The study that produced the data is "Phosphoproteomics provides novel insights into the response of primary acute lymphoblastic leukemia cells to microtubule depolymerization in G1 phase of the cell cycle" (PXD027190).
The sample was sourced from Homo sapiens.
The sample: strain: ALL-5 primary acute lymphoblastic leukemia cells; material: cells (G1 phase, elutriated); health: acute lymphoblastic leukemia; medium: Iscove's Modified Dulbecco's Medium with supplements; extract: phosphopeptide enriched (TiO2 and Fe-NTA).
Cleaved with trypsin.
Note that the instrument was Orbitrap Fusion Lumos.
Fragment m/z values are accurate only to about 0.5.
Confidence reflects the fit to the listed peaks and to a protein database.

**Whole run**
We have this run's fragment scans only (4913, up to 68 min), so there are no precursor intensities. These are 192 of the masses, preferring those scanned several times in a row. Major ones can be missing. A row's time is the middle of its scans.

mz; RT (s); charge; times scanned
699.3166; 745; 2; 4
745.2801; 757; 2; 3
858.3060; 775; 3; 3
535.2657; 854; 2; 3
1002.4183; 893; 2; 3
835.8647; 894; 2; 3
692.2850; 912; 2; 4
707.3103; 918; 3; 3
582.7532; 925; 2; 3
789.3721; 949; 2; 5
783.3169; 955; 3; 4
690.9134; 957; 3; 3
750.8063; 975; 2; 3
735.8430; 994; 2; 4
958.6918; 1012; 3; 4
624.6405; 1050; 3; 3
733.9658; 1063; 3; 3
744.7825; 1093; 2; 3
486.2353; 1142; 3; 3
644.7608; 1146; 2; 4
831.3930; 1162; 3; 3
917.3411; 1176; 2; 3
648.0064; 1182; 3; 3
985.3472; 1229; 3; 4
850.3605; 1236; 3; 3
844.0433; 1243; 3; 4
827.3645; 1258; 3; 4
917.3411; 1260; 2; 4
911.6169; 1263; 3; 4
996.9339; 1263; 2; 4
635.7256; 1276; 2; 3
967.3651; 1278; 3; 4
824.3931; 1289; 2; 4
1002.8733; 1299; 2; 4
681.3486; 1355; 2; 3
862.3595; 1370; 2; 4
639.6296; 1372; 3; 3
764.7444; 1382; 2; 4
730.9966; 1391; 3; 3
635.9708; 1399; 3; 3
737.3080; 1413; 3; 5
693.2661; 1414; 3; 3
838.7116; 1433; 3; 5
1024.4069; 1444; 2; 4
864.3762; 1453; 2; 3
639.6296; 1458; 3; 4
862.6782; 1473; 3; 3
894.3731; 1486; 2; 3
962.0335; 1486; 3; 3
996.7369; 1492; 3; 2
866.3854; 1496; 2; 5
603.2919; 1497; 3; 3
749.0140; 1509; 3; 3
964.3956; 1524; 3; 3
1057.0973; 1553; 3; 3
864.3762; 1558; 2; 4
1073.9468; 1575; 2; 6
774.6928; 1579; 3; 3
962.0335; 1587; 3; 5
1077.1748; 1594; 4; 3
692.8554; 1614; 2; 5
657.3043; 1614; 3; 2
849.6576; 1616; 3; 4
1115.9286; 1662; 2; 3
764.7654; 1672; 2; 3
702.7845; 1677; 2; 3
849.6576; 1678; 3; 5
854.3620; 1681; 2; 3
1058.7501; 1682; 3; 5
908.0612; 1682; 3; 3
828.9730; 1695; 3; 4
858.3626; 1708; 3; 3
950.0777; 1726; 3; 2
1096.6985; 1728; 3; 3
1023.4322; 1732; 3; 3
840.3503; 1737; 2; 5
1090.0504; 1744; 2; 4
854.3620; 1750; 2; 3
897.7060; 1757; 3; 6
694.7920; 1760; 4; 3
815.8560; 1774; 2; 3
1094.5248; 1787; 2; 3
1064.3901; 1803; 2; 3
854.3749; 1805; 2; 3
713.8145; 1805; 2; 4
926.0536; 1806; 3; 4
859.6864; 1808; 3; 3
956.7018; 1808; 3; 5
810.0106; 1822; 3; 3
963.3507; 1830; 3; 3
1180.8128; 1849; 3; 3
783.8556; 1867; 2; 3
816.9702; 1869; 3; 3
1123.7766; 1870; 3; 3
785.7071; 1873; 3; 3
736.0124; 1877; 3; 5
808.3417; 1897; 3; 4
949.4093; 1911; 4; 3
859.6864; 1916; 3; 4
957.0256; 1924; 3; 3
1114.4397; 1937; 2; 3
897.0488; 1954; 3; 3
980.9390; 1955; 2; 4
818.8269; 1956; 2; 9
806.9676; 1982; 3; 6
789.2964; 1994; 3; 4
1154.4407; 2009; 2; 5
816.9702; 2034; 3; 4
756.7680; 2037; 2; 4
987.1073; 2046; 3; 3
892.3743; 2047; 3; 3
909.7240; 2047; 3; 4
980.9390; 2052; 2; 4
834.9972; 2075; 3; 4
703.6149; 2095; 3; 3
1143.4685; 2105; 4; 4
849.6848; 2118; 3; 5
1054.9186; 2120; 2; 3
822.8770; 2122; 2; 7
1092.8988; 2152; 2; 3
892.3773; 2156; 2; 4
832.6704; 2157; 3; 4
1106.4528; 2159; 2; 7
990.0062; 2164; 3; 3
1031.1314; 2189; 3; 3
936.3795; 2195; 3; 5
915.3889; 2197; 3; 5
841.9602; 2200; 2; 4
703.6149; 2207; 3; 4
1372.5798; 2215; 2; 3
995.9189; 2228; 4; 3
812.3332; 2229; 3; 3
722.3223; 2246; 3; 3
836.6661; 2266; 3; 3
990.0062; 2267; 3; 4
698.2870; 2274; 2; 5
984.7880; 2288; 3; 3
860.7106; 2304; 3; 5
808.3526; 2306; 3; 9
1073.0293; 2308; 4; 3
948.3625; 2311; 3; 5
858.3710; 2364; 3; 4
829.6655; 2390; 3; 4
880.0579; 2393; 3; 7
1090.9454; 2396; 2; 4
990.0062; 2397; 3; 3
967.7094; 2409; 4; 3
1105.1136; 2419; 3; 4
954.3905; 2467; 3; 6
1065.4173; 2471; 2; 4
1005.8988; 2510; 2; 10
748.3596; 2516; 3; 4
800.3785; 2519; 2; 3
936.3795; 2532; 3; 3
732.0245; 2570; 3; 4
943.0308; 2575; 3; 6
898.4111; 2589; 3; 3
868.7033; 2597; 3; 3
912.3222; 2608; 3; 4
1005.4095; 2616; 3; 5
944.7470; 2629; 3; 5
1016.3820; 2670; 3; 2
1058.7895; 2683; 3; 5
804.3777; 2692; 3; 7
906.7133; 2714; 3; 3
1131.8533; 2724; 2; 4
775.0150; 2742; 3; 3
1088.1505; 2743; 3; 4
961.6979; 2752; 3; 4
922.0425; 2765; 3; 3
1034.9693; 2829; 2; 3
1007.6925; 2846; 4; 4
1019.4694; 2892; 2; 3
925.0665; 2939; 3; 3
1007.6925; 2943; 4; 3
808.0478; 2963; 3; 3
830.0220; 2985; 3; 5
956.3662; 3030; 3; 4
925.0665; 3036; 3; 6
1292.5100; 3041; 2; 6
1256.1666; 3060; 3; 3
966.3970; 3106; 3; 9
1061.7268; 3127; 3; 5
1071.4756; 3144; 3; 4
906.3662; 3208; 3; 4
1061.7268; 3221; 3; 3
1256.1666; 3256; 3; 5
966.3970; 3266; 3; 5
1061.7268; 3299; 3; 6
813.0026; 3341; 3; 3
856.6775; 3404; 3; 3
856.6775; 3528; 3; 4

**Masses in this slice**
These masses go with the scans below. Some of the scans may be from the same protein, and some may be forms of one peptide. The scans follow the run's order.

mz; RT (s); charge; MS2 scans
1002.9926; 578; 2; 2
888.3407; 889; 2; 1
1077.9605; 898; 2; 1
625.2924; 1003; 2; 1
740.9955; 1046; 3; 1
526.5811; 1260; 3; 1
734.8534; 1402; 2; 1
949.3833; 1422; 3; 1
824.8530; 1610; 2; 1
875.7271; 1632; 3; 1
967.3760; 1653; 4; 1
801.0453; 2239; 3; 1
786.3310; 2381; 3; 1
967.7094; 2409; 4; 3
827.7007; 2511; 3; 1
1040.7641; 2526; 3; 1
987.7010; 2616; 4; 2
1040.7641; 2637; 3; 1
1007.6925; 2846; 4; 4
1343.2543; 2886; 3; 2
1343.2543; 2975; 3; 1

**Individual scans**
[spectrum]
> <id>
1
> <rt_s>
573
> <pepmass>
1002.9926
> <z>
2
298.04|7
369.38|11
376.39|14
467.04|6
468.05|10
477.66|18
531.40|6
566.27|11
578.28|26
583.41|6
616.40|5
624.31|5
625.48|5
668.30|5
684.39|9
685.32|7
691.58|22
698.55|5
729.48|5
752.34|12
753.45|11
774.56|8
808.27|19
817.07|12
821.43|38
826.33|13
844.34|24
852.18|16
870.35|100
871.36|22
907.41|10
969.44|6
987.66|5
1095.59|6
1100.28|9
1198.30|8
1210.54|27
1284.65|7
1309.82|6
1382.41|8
Labelled peaks:
mz,ion
852.18,y8
1210.54,b8
624.31,y11-H2O²⁺
969.44,b6-NH3
Plausible peptides: {"(tmt)-RLLQMDS(ph)GYASIEGR": "55%", "(tmt)-RLLQMDSGYAS(ph)IEGR": "5%"}
Same sequence; the site is what is uncertain.

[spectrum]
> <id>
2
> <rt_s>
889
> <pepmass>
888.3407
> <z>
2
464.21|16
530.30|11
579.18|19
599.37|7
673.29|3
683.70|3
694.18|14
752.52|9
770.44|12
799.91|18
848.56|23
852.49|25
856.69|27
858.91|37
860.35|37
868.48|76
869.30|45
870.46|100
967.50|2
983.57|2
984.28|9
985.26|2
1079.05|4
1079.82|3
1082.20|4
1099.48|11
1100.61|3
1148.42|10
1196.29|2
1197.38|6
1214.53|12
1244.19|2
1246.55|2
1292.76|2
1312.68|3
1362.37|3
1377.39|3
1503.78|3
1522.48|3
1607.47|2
Labelled peaks:
mz,ion
464.21,y3
579.18,y4
694.18,y5
1246.55,y10
530.30,b4
868.48,b7
967.50,b8
1082.20,b9
1197.38,b10
1312.68,b11
1148.42,y10-H3PO4
1377.39,y13-H3PO4
599.37,b5-H3PO4
770.44,b7-H3PO4
984.28,b9-H3PO4
1099.48,b10-H3PO4
1214.53,b11-H3PO4
1503.78,b13-H3PO4
869.30,b7 M+1
985.26,b9-H3PO4 M+1
1100.61,b10-H3PO4 M+1
Plausible peptides: {"(tmt)-AGGDS(ph)GNVDDDC(cam)ER": "99%"}

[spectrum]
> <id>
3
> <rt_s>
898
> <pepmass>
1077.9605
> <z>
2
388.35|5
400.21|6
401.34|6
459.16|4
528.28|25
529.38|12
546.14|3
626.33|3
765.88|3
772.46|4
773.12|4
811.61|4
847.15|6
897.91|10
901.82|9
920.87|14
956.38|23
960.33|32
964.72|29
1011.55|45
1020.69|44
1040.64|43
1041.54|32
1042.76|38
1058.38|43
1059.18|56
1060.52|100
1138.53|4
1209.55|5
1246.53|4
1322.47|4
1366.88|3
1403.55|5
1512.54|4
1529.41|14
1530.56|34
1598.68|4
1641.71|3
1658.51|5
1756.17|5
Labelled peaks:
mz,ion
400.21,y3
772.46,y7
1246.53,y12
1529.41,y15
388.35,b2
459.16,b3
626.33,b4
1138.53,b9
528.28,b4-H3PO4
811.61,b7-H3PO4
1040.64,b9-H3PO4
1041.54,b9-H3PO4 M+1
Plausible peptides: {"(tmt)-ASAS(ph)PGENDSGTGGEEPQR": "90%"}

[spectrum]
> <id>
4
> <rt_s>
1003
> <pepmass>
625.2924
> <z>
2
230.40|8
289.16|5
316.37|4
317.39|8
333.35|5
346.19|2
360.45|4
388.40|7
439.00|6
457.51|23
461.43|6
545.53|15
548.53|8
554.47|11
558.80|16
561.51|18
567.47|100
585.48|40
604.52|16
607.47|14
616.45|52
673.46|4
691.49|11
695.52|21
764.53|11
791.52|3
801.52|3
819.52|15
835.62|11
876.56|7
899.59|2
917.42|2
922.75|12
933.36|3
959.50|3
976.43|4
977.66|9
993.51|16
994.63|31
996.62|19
Labelled peaks:
mz,ion
333.35,y3
461.43,y4
548.53,y5
695.52,y6
933.36,y8
317.39,b1
388.40,b2
917.42,b6
316.37,y3-NH3
764.53,y7-H3PO4
835.62,y8-H3PO4
457.51,b3-H3PO4
604.52,b4-H3PO4
691.49,b5-H3PO4
819.52,b6-H3PO4
899.59,b6-H2O
876.56,b7-H3PO4
977.66,b8-H3PO4
289.16,a1
360.45,a2
616.45,precursor-H2O²⁺
Plausible peptides: {"(tmt)-SAS(ph)FSQGTR": "98%"}

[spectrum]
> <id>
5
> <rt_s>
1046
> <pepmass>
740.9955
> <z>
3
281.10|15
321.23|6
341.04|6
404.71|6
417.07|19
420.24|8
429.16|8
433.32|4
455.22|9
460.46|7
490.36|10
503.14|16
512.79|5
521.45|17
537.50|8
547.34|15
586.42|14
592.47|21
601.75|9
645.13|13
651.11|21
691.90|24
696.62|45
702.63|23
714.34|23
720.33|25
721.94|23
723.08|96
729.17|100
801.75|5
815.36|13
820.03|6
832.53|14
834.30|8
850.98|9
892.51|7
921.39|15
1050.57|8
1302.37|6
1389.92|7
Labelled peaks:
mz,ion
420.24,y4
521.45,y5
592.47,y6
720.33,y7
834.30,y8
921.39,y9
1050.57,y10
586.42,b7²⁺
651.11,b8²⁺
850.98,b12²⁺
455.22,b2-H3PO4
321.23,b3-H3PO4²⁺
537.50,b7-H3PO4²⁺
601.75,b8-H3PO4²⁺
702.63,b10-H3PO4²⁺
801.75,b12-H3PO4²⁺
892.51,b13-H2O²⁺
815.36,b11²⁺ or b5-H3PO4
Plausible peptides: {"(tmt)-RS(ph)WSSEEESNQATGTSR": "75%", "(tmt)-RSWSS(ph)EEESNQATGTSR": "15%", "(tmt)-RSWS(ph)SEEESNQATGTSR": "10%"}
Same sequence; the site is what is uncertain.

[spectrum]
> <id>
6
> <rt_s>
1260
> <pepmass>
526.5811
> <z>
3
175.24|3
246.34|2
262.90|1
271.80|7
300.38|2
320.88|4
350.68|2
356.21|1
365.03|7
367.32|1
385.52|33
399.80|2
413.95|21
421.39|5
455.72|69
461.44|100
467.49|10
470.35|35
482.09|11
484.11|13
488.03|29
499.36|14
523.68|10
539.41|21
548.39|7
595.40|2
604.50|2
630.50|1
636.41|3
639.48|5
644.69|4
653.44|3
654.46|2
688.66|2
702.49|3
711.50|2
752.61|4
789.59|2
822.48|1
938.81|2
Labelled peaks:
mz,ion
175.24,y1
385.52,y3
639.48,y5
752.61,y6
938.81,y8
413.95,b5²⁺
702.49,b10²⁺
300.38,b4-H3PO4²⁺
365.03,b5-H3PO4²⁺
421.39,b6-H3PO4²⁺
548.39,b8-H3PO4²⁺
653.44,b10-H3PO4²⁺
Plausible peptides: {"(tmt)-RSS(ph)GELSS(ph)PLR": "50%", "(tmt)-RS(ph)SGELSS(ph)PLR": "45%"}
Same sequence; the site is what is uncertain.

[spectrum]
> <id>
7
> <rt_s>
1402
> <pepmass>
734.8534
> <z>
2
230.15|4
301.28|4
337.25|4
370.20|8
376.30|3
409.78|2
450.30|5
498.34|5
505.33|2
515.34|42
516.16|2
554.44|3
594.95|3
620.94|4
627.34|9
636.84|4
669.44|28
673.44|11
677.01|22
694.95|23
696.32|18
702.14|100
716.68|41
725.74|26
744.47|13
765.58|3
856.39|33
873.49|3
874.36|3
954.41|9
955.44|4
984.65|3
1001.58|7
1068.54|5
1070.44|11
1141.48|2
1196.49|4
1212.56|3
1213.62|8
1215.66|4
Labelled peaks:
mz,ion
515.34,y5
744.47,y8
873.49,y9
1001.58,y10
301.28,b1
954.41,b7
669.44,y7-H2O
984.65,y10-NH3
1070.44,y11-H3PO4
370.20,b2-H3PO4
450.30,b2-H2O
627.34,b4-H3PO4
856.39,b7-H3PO4
1068.54,b9-H3PO4
725.74,precursor-H2O²⁺
516.16,y5 M+1
Plausible peptides: {"(tmt)-AS(ph)QEGGDVLGAR": "99%"}

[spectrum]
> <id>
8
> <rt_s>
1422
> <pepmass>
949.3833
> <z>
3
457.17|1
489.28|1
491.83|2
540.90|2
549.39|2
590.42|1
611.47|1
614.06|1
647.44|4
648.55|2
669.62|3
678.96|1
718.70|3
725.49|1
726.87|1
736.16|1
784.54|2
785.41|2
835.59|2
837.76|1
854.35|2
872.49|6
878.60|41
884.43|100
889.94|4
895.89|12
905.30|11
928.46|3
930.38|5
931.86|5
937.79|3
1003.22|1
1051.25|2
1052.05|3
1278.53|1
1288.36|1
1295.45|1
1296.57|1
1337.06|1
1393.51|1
Labelled peaks:
mz,ion
647.44,y6
784.54,y7
854.35,b6
491.83,y9-H3PO4²⁺
549.39,y10-H3PO4²⁺
905.30,y15-NH3²⁺
648.55,y6 M+1
785.41,y7 M+1
Plausible peptides: {"(tmt)-NGPLNES(ph)QEDEEDS(ph)EHGTSLNR": "98%"}

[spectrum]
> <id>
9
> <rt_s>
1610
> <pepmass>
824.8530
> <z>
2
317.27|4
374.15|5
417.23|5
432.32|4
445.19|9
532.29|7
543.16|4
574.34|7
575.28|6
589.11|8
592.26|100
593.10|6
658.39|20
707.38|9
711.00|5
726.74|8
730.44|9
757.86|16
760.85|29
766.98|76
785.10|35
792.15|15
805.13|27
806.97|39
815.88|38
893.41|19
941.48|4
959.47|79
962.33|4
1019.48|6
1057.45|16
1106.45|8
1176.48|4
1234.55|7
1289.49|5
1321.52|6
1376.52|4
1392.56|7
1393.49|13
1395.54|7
Labelled peaks:
mz,ion
432.32,y4
592.26,y5
707.38,y6
893.41,y7
317.27,b1
374.15,b2
445.19,b3
532.29,b4
1057.45,b8
574.34,y5-H2O
962.33,y8-H3PO4
1019.48,y9-H3PO4
1106.45,y10-H3PO4
1234.55,y12-H3PO4
658.39,b6-H3PO4
959.47,b8-H3PO4
1176.48,b10-H3PO4
1289.49,b11-H3PO4
1376.52,b12-H3PO4
417.23,a3
815.88,precursor-H2O²⁺
593.10,y5 M+1
Plausible peptides: {"(tmt)-SGASGS(ph)WDC(cam)GLSR": "98%"}

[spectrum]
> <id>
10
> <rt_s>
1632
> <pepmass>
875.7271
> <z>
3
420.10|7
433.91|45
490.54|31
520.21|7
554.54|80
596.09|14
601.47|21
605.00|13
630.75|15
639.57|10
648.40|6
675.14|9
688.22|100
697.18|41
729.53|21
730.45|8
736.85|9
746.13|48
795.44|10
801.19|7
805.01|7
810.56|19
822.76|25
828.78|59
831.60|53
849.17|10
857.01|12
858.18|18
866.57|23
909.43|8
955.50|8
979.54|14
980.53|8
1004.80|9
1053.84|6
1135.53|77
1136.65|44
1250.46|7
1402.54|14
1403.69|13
Labelled peaks:
mz,ion
520.21,y4
648.40,y5
795.44,y6
909.43,y7
1135.53,y9
1250.46,y10
601.47,b3
729.53,b4
866.57,b5
433.91,b5²⁺
979.54,b6
490.54,b6²⁺
554.54,b7²⁺
605.00,b8²⁺
688.22,b9²⁺
746.13,b10²⁺
1053.84,b15²⁺
831.60,y14-H3PO4²⁺
596.09,b8-H2O²⁺
639.57,b9-H3PO4²⁺
697.18,b10-H3PO4²⁺
736.85,b10-H2O²⁺
1004.80,b15-H3PO4²⁺
730.45,b4 M+1
1136.65,y9 M+1
Plausible peptides: {"(tmt)-ELEQHIQTS(ph)DPENFQSEER": "85%", "(tmt)-ELEQHIQT(ph)SDPENFQSEER": "15%"}
Same sequence; the site is what is uncertain.

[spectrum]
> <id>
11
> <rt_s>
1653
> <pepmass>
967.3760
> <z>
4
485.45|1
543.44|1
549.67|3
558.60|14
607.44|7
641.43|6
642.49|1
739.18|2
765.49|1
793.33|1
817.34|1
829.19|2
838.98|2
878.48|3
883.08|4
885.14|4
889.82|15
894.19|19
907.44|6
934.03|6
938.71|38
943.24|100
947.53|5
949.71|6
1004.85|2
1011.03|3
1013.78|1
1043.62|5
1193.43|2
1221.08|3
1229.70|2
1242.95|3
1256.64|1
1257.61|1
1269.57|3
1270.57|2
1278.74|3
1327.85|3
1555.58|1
Labelled peaks: no ion series assigned
Plausible peptides: no reliable match

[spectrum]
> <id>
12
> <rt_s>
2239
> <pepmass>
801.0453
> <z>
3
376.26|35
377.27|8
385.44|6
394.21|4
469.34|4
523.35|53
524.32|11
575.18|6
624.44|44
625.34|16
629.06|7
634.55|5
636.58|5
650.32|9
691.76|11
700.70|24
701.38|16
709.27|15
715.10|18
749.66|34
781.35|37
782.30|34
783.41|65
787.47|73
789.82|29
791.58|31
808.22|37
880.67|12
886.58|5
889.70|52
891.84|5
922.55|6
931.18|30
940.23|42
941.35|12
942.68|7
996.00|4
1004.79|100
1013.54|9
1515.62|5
Labelled peaks:
mz,ion
376.26,y1
523.35,y2
624.44,y3
787.47,y4
394.21,y4²⁺
886.58,y5
636.58,b10²⁺
700.70,b11²⁺
1515.62,b12
808.22,b13²⁺
889.70,b14²⁺
940.23,b15²⁺
1013.54,b16²⁺
469.34,b3-H3PO4
650.32,b4-H2O
691.76,b11-H2O²⁺
709.27,b12-H3PO4²⁺
880.67,b14-H2O²⁺
931.18,b15-H2O²⁺
377.27,y1 M+1
524.32,y2 M+1
625.34,y3 M+1
Plausible peptides: {"(tmt)-GS(ph)LTGSETDNEDVYTFK(tmt)": "75%", "(tmt)-GSLTGS(ph)ETDNEDVYTFK(tmt)": "10%", "(tmt)-GSLT(ph)GSETDNEDVYTFK(tmt)": "5%"}
Same sequence; the site is what is uncertain.

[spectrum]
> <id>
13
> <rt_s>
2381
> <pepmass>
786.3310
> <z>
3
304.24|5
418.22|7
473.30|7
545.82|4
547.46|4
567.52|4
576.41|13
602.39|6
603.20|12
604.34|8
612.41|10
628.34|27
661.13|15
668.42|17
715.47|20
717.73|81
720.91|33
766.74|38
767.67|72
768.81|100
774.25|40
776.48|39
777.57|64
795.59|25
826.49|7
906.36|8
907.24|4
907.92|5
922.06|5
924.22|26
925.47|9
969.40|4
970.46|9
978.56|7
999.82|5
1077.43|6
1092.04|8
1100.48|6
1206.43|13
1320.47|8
Labelled peaks:
mz,ion
304.24,y2
628.34,y5
924.22,y7
576.41,y9²⁺
547.46,b3
1077.43,b7
1206.43,b8
1320.47,b9
661.13,b9²⁺
717.73,b10²⁺
1092.04,b16²⁺
826.49,y7-H3PO4
668.42,b10-H3PO4²⁺
978.56,b15-H3PO4²⁺
970.46,y15²⁺ or b14²⁺
Plausible peptides: {"(tmt)-STETS(ph)DFENIES(ph)PLNER": "55%", "(tmt)-S(ph)TETSDFENIES(ph)PLNER": "20%", "(tmt)-STET(ph)SDFENIES(ph)PLNER": "15%", "(tmt)-ST(ph)ETSDFENIES(ph)PLNER": "10%"}
Same sequence; the site is what is uncertain.

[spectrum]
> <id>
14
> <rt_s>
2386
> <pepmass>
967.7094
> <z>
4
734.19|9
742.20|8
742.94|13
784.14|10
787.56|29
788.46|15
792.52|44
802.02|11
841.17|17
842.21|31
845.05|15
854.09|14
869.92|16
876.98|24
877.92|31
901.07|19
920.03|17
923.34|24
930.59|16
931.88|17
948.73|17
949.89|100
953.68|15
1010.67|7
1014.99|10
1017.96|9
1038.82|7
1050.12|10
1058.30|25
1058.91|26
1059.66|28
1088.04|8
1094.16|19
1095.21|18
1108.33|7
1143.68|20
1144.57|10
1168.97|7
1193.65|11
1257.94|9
Labelled peaks:
mz,ion
787.56,y16²⁺
1058.91,y22²⁺
1094.16,y23²⁺
1257.94,y26²⁺
1143.68,y24²⁺ or b11-H3PO4
Plausible peptides: {"(tmt)-LAS(ph)PSGSTSSGLEVVAPEGTSAPGGGPGTLDDSATIC(cam)R": "15%", "(tmt)-LASPSGSTSS(ph)GLEVVAPEGTSAPGGGPGTLDDSATIC(cam)R": "15%", "(tmt)-LASPSGSTS(ph)SGLEVVAPEGTSAPGGGPGTLDDSATIC(cam)R": "10%", "(tmt)-LASPSGS(ph)TSSGLEVVAPEGTSAPGGGPGTLDDSATIC(cam)R": "5%"}
Same sequence; the site is what is uncertain.

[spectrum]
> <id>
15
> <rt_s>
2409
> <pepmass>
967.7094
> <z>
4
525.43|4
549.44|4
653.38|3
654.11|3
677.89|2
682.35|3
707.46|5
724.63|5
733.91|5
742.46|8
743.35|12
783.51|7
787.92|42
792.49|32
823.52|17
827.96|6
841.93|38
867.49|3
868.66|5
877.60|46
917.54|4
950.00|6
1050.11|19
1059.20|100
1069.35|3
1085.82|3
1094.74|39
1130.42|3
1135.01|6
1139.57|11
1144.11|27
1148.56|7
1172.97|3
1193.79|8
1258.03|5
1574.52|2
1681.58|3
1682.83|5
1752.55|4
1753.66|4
Labelled peaks:
mz,ion
549.44,y4
707.46,y6
653.38,y12²⁺
742.46,b6
743.35,b14-H3PO4²⁺
Plausible peptides: {"(tmt)-LASPSGS(ph)TSSGLEVVAPEGTSAPGGGPGTLDDSATIC(cam)R": "10%", "(tmt)-LASPSGSTSS(ph)GLEVVAPEGTSAPGGGPGTLDDSATIC(cam)R": "10%", "(tmt)-LAS(ph)PSGSTSSGLEVVAPEGTSAPGGGPGTLDDSATIC(cam)R": "10%", "(tmt)-LASPSGSTS(ph)SGLEVVAPEGTSAPGGGPGTLDDSATIC(cam)R": "10%"}
Same sequence; the site is what is uncertain.

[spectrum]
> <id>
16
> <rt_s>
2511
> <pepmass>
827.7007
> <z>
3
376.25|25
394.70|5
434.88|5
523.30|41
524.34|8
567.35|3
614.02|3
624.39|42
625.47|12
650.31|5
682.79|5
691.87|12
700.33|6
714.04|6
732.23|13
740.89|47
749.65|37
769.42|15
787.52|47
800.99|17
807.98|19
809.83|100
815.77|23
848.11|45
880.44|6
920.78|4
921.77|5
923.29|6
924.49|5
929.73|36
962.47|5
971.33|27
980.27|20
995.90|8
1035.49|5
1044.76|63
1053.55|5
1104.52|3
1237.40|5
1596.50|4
Labelled peaks:
mz,ion
376.25,y1
523.30,y2
624.39,y3
787.52,y4
567.35,b3
1237.40,b9
740.89,b11²⁺
848.11,b13²⁺
929.73,b14²⁺
980.27,b15²⁺
1053.55,b16²⁺
769.42,y4-H2O
614.02,y8-H2O²⁺
650.31,b4-H2O
923.29,b7-H3PO4
1104.52,b8-H2O
691.87,b11-H3PO4²⁺
749.65,b12-H3PO4²⁺
1596.50,b13-H3PO4
880.44,b14-H3PO4²⁺
1044.76,b16-H2O²⁺
732.23,b11-H2O²⁺ or b11-NH3²⁺
971.33,b15-H2O²⁺ or b15-NH3²⁺
524.34,y2 M+1
625.47,y3 M+1
Plausible peptides: {"(tmt)-GS(ph)LTGS(ph)ETDNEDVYTFK(tmt)": "45%", "(tmt)-GS(ph)LT(ph)GSETDNEDVYTFK(tmt)": "15%", "(tmt)-GS(ph)LTGSET(ph)DNEDVYTFK(tmt)": "15%", "(tmt)-GSLT(ph)GS(ph)ETDNEDVYTFK(tmt)": "5%"}
Same sequence; the site is what is uncertain.

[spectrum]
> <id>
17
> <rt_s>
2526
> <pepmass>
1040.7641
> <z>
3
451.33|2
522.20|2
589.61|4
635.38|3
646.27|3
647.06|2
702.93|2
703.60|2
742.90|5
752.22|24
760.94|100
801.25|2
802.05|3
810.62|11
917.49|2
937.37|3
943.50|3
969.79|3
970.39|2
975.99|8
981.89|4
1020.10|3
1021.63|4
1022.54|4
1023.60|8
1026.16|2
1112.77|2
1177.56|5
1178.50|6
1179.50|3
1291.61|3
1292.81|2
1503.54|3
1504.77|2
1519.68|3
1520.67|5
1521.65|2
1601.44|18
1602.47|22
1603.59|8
Labelled peaks:
mz,ion
522.20,y4
635.38,y5
1023.60,y9
1177.56,y11
1291.61,y12
646.27,y12²⁺
1519.68,y14
1601.44,b11
1503.54,b11-H3PO4
1292.81,y12 M+1
Plausible peptides: {"(tmt)-S(ph)DSTNS(ph)EDNYVPMNPGSSTLLAM(ox)ER": "25%", "(tmt)-SDS(ph)TNS(ph)EDNYVPMNPGSSTLLAM(ox)ER": "20%", "(tmt)-S(ph)DS(ph)TNSEDNYVPMNPGSSTLLAM(ox)ER": "20%", "(tmt)-SDST(ph)NS(ph)EDNYVPMNPGSSTLLAM(ox)ER": "5%"}
Same sequence; the site is what is uncertain.

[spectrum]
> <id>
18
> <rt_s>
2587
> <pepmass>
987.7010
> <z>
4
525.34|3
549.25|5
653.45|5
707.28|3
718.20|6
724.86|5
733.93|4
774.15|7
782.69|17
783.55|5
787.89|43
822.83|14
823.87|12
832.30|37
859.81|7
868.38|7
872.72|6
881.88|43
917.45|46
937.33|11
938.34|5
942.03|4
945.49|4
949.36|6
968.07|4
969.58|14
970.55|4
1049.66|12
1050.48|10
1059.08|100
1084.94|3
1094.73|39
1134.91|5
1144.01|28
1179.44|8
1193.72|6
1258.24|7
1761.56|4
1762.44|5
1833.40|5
Labelled peaks:
mz,ion
653.45,y12²⁺
945.49,y20²⁺
782.69,b13²⁺
832.30,b14²⁺
1179.44,b22-H2O²⁺
937.33,y8 or y20-NH3²⁺
1049.66,b19-H2O²⁺ or y22-H2O²⁺
1144.01,y24²⁺ or b21-H2O²⁺
Plausible peptides: {"(tmt)-LAS(ph)PSGSTSS(ph)GLEVVAPEGTSAPGGGPGTLDDSATIC(cam)R": "5%", "(tmt)-LAS(ph)PSGS(ph)TSSGLEVVAPEGTSAPGGGPGTLDDSATIC(cam)R": "5%", "(tmt)-LAS(ph)PSGSTS(ph)SGLEVVAPEGTSAPGGGPGTLDDSATIC(cam)R": "5%", "(tmt)-LAS(ph)PSGSTSSGLEVVAPEGTS(ph)APGGGPGTLDDSATIC(cam)R": "5%"}
Same sequence; the site is what is uncertain.

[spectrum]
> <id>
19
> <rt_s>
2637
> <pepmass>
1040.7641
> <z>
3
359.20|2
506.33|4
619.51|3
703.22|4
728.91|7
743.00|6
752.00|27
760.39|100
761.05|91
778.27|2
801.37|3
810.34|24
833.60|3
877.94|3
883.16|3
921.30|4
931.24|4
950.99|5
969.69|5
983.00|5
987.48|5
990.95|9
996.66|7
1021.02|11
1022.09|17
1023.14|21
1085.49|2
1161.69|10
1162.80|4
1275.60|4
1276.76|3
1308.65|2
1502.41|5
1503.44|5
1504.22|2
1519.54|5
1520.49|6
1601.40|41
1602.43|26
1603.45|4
Labelled peaks:
mz,ion
506.33,y4
619.51,y5
833.60,y7
1161.69,y11
1275.60,y12
1519.54,y14
760.39,y14²⁺
810.34,y15²⁺
1502.41,b10
1601.40,b11
1503.44,b11-H3PO4
931.24,b14-H3PO4²⁺
1162.80,y11 M+1
1276.76,y12 M+1
1602.43,b11 M+1
Plausible peptides: {"(tmt)-S(ph)DSTNS(ph)EDNYVPM(ox)NPGSSTLLAMER": "25%", "(tmt)-S(ph)DS(ph)TNSEDNYVPM(ox)NPGSSTLLAMER": "20%", "(tmt)-SDS(ph)TNS(ph)EDNYVPM(ox)NPGSSTLLAMER": "20%", "(tmt)-S(ph)DST(ph)NSEDNYVPM(ox)NPGSSTLLAMER": "5%"}
Same sequence; the site is what is uncertain.

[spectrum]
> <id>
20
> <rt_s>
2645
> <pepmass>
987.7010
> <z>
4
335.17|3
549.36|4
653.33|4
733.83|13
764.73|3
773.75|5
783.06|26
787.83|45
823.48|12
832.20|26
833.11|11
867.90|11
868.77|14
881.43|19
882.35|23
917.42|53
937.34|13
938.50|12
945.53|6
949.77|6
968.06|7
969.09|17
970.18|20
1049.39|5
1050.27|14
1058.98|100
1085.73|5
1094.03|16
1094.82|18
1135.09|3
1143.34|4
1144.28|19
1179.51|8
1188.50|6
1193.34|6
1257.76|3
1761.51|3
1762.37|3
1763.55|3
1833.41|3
Labelled peaks:
mz,ion
335.17,y2
549.36,y4
937.34,y8
653.33,y12²⁺
787.83,y16²⁺
917.42,y19²⁺
945.53,y20²⁺
1094.03,y23²⁺
1193.34,y25²⁺
1257.76,y26²⁺
1188.50,b22²⁺
867.90,b16-H3PO4²⁺
881.43,a7 or b15²⁺
1179.51,b22-H2O²⁺ or b22-NH3²⁺
Plausible peptides: {"(tmt)-LAS(ph)PSGSTSS(ph)GLEVVAPEGTSAPGGGPGTLDDSATIC(cam)R": "15%", "(tmt)-LAS(ph)PSGSTS(ph)SGLEVVAPEGTSAPGGGPGTLDDSATIC(cam)R": "15%", "(tmt)-LAS(ph)PSGS(ph)TSSGLEVVAPEGTSAPGGGPGTLDDSATIC(cam)R": "15%", "(tmt)-LAS(ph)PS(ph)GSTSSGLEVVAPEGTSAPGGGPGTLDDSATIC(cam)R": "10%"}
Same sequence; the site is what is uncertain.

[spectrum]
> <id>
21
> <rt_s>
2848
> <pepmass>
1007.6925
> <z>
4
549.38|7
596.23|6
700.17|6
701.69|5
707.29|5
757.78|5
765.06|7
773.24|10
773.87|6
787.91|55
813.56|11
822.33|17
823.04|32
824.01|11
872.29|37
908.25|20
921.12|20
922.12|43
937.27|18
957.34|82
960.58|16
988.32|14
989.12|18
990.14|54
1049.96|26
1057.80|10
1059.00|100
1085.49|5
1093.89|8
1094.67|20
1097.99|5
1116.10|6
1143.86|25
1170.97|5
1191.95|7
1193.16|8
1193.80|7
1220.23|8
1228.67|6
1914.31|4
Labelled peaks:
mz,ion
549.38,y4
707.29,y6
937.27,y8
823.04,y17²⁺
1093.89,y23²⁺
1193.16,y25²⁺
765.06,b5
989.12,b7
757.78,b12²⁺
957.34,b16²⁺
773.24,b13-H3PO4²⁺
822.33,y7 or b6
872.29,b14²⁺ or b15-H3PO4²⁺
1143.86,y24²⁺ or b21-H3PO4²⁺
Plausible peptides: {"(tmt)-LAS(ph)PSGS(ph)TSS(ph)GLEVVAPEGTSAPGGGPGTLDDSATIC(cam)R": "20%", "(tmt)-LAS(ph)PS(ph)GSTSS(ph)GLEVVAPEGTSAPGGGPGTLDDSATIC(cam)R": "20%", "(tmt)-LAS(ph)PS(ph)GS(ph)TSSGLEVVAPEGTSAPGGGPGTLDDSATIC(cam)R": "15%", "(tmt)-LASPS(ph)GS(ph)TS(ph)SGLEVVAPEGTSAPGGGPGTLDDSATIC(cam)R": "5%"}
Same sequence; the site is what is uncertain.

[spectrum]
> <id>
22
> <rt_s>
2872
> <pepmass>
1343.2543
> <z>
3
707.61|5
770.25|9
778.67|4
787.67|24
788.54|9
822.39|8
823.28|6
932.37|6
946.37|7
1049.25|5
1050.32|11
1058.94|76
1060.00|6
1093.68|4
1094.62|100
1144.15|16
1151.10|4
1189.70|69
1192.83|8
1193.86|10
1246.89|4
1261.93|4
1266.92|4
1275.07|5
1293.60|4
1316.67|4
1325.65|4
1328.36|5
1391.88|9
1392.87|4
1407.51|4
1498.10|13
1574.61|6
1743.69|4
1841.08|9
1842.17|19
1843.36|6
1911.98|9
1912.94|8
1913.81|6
Labelled peaks:
mz,ion
707.61,y6
1050.32,y9
787.67,y16²⁺
1058.94,y22²⁺
1743.69,b15-H3PO4
1911.98,b17-H3PO4
Plausible peptides: {"(tmt)-LAS(ph)PSGS(ph)TSS(ph)GLEVVAPEGTSAPGGGPGTLDDSATIC(cam)R": "20%", "(tmt)-LAS(ph)PSGS(ph)TS(ph)SGLEVVAPEGTSAPGGGPGTLDDSATIC(cam)R": "20%", "(tmt)-LAS(ph)PSGSTS(ph)S(ph)GLEVVAPEGTSAPGGGPGTLDDSATIC(cam)R": "15%", "(tmt)-LASPS(ph)GS(ph)TSS(ph)GLEVVAPEGTSAPGGGPGTLDDSATIC(cam)R": "5%"}
Same sequence; the site is what is uncertain.

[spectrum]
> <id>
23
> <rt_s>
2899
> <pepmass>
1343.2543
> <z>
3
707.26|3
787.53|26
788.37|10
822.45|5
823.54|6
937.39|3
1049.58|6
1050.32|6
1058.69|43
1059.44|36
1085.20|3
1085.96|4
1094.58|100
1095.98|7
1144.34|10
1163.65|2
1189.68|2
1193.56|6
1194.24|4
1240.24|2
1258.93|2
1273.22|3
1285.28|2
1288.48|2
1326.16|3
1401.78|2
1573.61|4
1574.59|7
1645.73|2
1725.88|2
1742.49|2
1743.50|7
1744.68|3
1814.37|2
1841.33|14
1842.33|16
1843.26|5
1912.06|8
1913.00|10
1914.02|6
Labelled peaks:
mz,ion
707.26,y6
937.39,y8
1050.32,y9
1573.61,y16
787.53,y16²⁺
1058.69,y22²⁺
1742.49,b14
1841.33,b15
1288.48,y12-NH3
1842.33,b15 M+1
Plausible peptides: {"(tmt)-LAS(ph)PS(ph)GS(ph)TSSGLEVVAPEGTSAPGGGPGTLDDSATIC(cam)R": "25%", "(tmt)-LAS(ph)PSGS(ph)T(ph)SSGLEVVAPEGTSAPGGGPGTLDDSATIC(cam)R": "15%", "(tmt)-LAS(ph)PS(ph)GST(ph)SSGLEVVAPEGTSAPGGGPGTLDDSATIC(cam)R": "15%", "(tmt)-LASPS(ph)GS(ph)TS(ph)SGLEVVAPEGTSAPGGGPGTLDDSATIC(cam)R": "5%"}
Same sequence; the site is what is uncertain.

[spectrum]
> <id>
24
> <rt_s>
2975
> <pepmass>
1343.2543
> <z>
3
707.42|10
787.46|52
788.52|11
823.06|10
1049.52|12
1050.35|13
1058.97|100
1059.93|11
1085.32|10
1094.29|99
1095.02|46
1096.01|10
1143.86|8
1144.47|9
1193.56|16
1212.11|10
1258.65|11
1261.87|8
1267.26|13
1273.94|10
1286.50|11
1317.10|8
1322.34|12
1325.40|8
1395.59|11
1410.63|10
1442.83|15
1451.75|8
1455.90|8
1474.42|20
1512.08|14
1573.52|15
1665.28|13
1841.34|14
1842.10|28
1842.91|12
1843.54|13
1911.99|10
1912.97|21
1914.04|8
Labelled peaks:
mz,ion
707.42,y6
1050.35,y9
1573.52,y16
787.46,y16²⁺
1058.97,y22²⁺
1094.29,y23²⁺
1193.56,y25²⁺
1843.54,y37²⁺
1410.63,b27²⁺
823.06,y17²⁺ or b14-H3PO4²⁺
1049.52,b19-H3PO4²⁺ or y22-H2O²⁺
1143.86,y24²⁺ or b21-H3PO4²⁺
Plausible peptides: {"(tmt)-LAS(ph)PSGS(ph)TSS(ph)GLEVVAPEGTSAPGGGPGTLDDSATIC(cam)R": "15%", "(tmt)-LAS(ph)PSGS(ph)TS(ph)SGLEVVAPEGTSAPGGGPGTLDDSATIC(cam)R": "15%", "(tmt)-LAS(ph)PS(ph)GS(ph)TSSGLEVVAPEGTSAPGGGPGTLDDSATIC(cam)R": "15%", "(tmt)-LAS(ph)PSGST(ph)SS(ph)GLEVVAPEGTSAPGGGPGTLDDSATIC(cam)R": "10%"}
Same sequence; the site is what is uncertain.

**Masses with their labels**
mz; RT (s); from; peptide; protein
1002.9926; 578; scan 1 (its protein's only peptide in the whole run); (tmt)-RLLQMDS(ph)GYASIEGR (uncertain); CBARP, if the peptide is right (rests on one peptide)
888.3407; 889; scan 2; (tmt)-AGGDS(ph)GNVDDDC(cam)ER; USP47
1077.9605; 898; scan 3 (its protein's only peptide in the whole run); (tmt)-ASAS(ph)PGENDSGTGGEEPQR; ZFHX3 (rests on one peptide)
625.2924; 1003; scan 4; (tmt)-SAS(ph)FSQGTR; GAB2
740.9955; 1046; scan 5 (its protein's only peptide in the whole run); (tmt)-RS(ph)WSSEEESNQATGTSR (site uncertain); FBH1 (rests on one peptide)
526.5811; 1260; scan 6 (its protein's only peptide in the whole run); (tmt)-RSS(ph)GELSS(ph)PLR (site uncertain); SCARF1 (rests on one peptide)
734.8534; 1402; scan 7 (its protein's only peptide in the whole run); (tmt)-AS(ph)QEGGDVLGAR; LDLRAP1 (rests on one peptide)
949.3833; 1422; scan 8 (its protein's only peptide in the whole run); (tmt)-NGPLNES(ph)QEDEEDS(ph)EHGTSLNR; TAOK3 (rests on one peptide)
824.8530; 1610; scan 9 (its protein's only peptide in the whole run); (tmt)-SGASGS(ph)WDC(cam)GLSR; DOK1 (rests on one peptide)
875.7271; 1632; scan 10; (tmt)-ELEQHIQTS(ph)DPENFQSEER (site uncertain); USP47
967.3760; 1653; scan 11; not assigned; -
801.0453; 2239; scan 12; (tmt)-GS(ph)LTGSETDNEDVYTFK(tmt) (site uncertain); GAB2
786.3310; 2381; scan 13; (tmt)-STETS(ph)DFENIES(ph)PLNER (site uncertain); USP47
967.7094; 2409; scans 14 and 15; (tmt)-LAS(ph)PSGSTSSGLEVVAPEGTSAPGGGPGTLDDSATIC(cam)R (only a guess); TRIM28, if the peptide is right
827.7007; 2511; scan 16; (tmt)-GS(ph)LTGS(ph)ETDNEDVYTFK(tmt) (site uncertain); GAB2
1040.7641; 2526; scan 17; (tmt)-S(ph)DSTNS(ph)EDNYVPMNPGSSTLLAM(ox)ER (only a guess); GAB2, if the peptide is right
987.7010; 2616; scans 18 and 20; (tmt)-LAS(ph)PSGSTSS(ph)GLEVVAPEGTSAPGGGPGTLDDSATIC(cam)R (only a guess); TRIM28, if the peptide is right
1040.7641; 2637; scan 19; (tmt)-S(ph)DSTNS(ph)EDNYVPM(ox)NPGSSTLLAMER (only a guess); GAB2, if the peptide is right
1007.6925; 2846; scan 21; (tmt)-LAS(ph)PSGS(ph)TSS(ph)GLEVVAPEGTSAPGGGPGTLDDSATIC(cam)R (only a guess); TRIM28, if the peptide is right
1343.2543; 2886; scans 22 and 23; (tmt)-LAS(ph)PS(ph)GS(ph)TSSGLEVVAPEGTSAPGGGPGTLDDSATIC(cam)R (only a guess); TRIM28, if the peptide is right
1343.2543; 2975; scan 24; (tmt)-LAS(ph)PSGS(ph)TSS(ph)GLEVVAPEGTSAPGGGPGTLDDSATIC(cam)R (only a guess); TRIM28, if the peptide is right

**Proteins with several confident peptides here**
- Scans 2, 10 and 13: 3 peptides of Ubiquitin carboxyl-terminal hydrolase 47 (USP47, Q96K76). These scans cover residues 845-858, 899-915 and 925-943 of its 1375 residues.
- Scans 4, 12 and 16: 2 peptides of GRB2-associated-binding protein 2 (GAB2, Q9UQC2). These scans cover residues 208-216 and 280-296 of its 676 residues. Scans 17 and 19 may belong here too.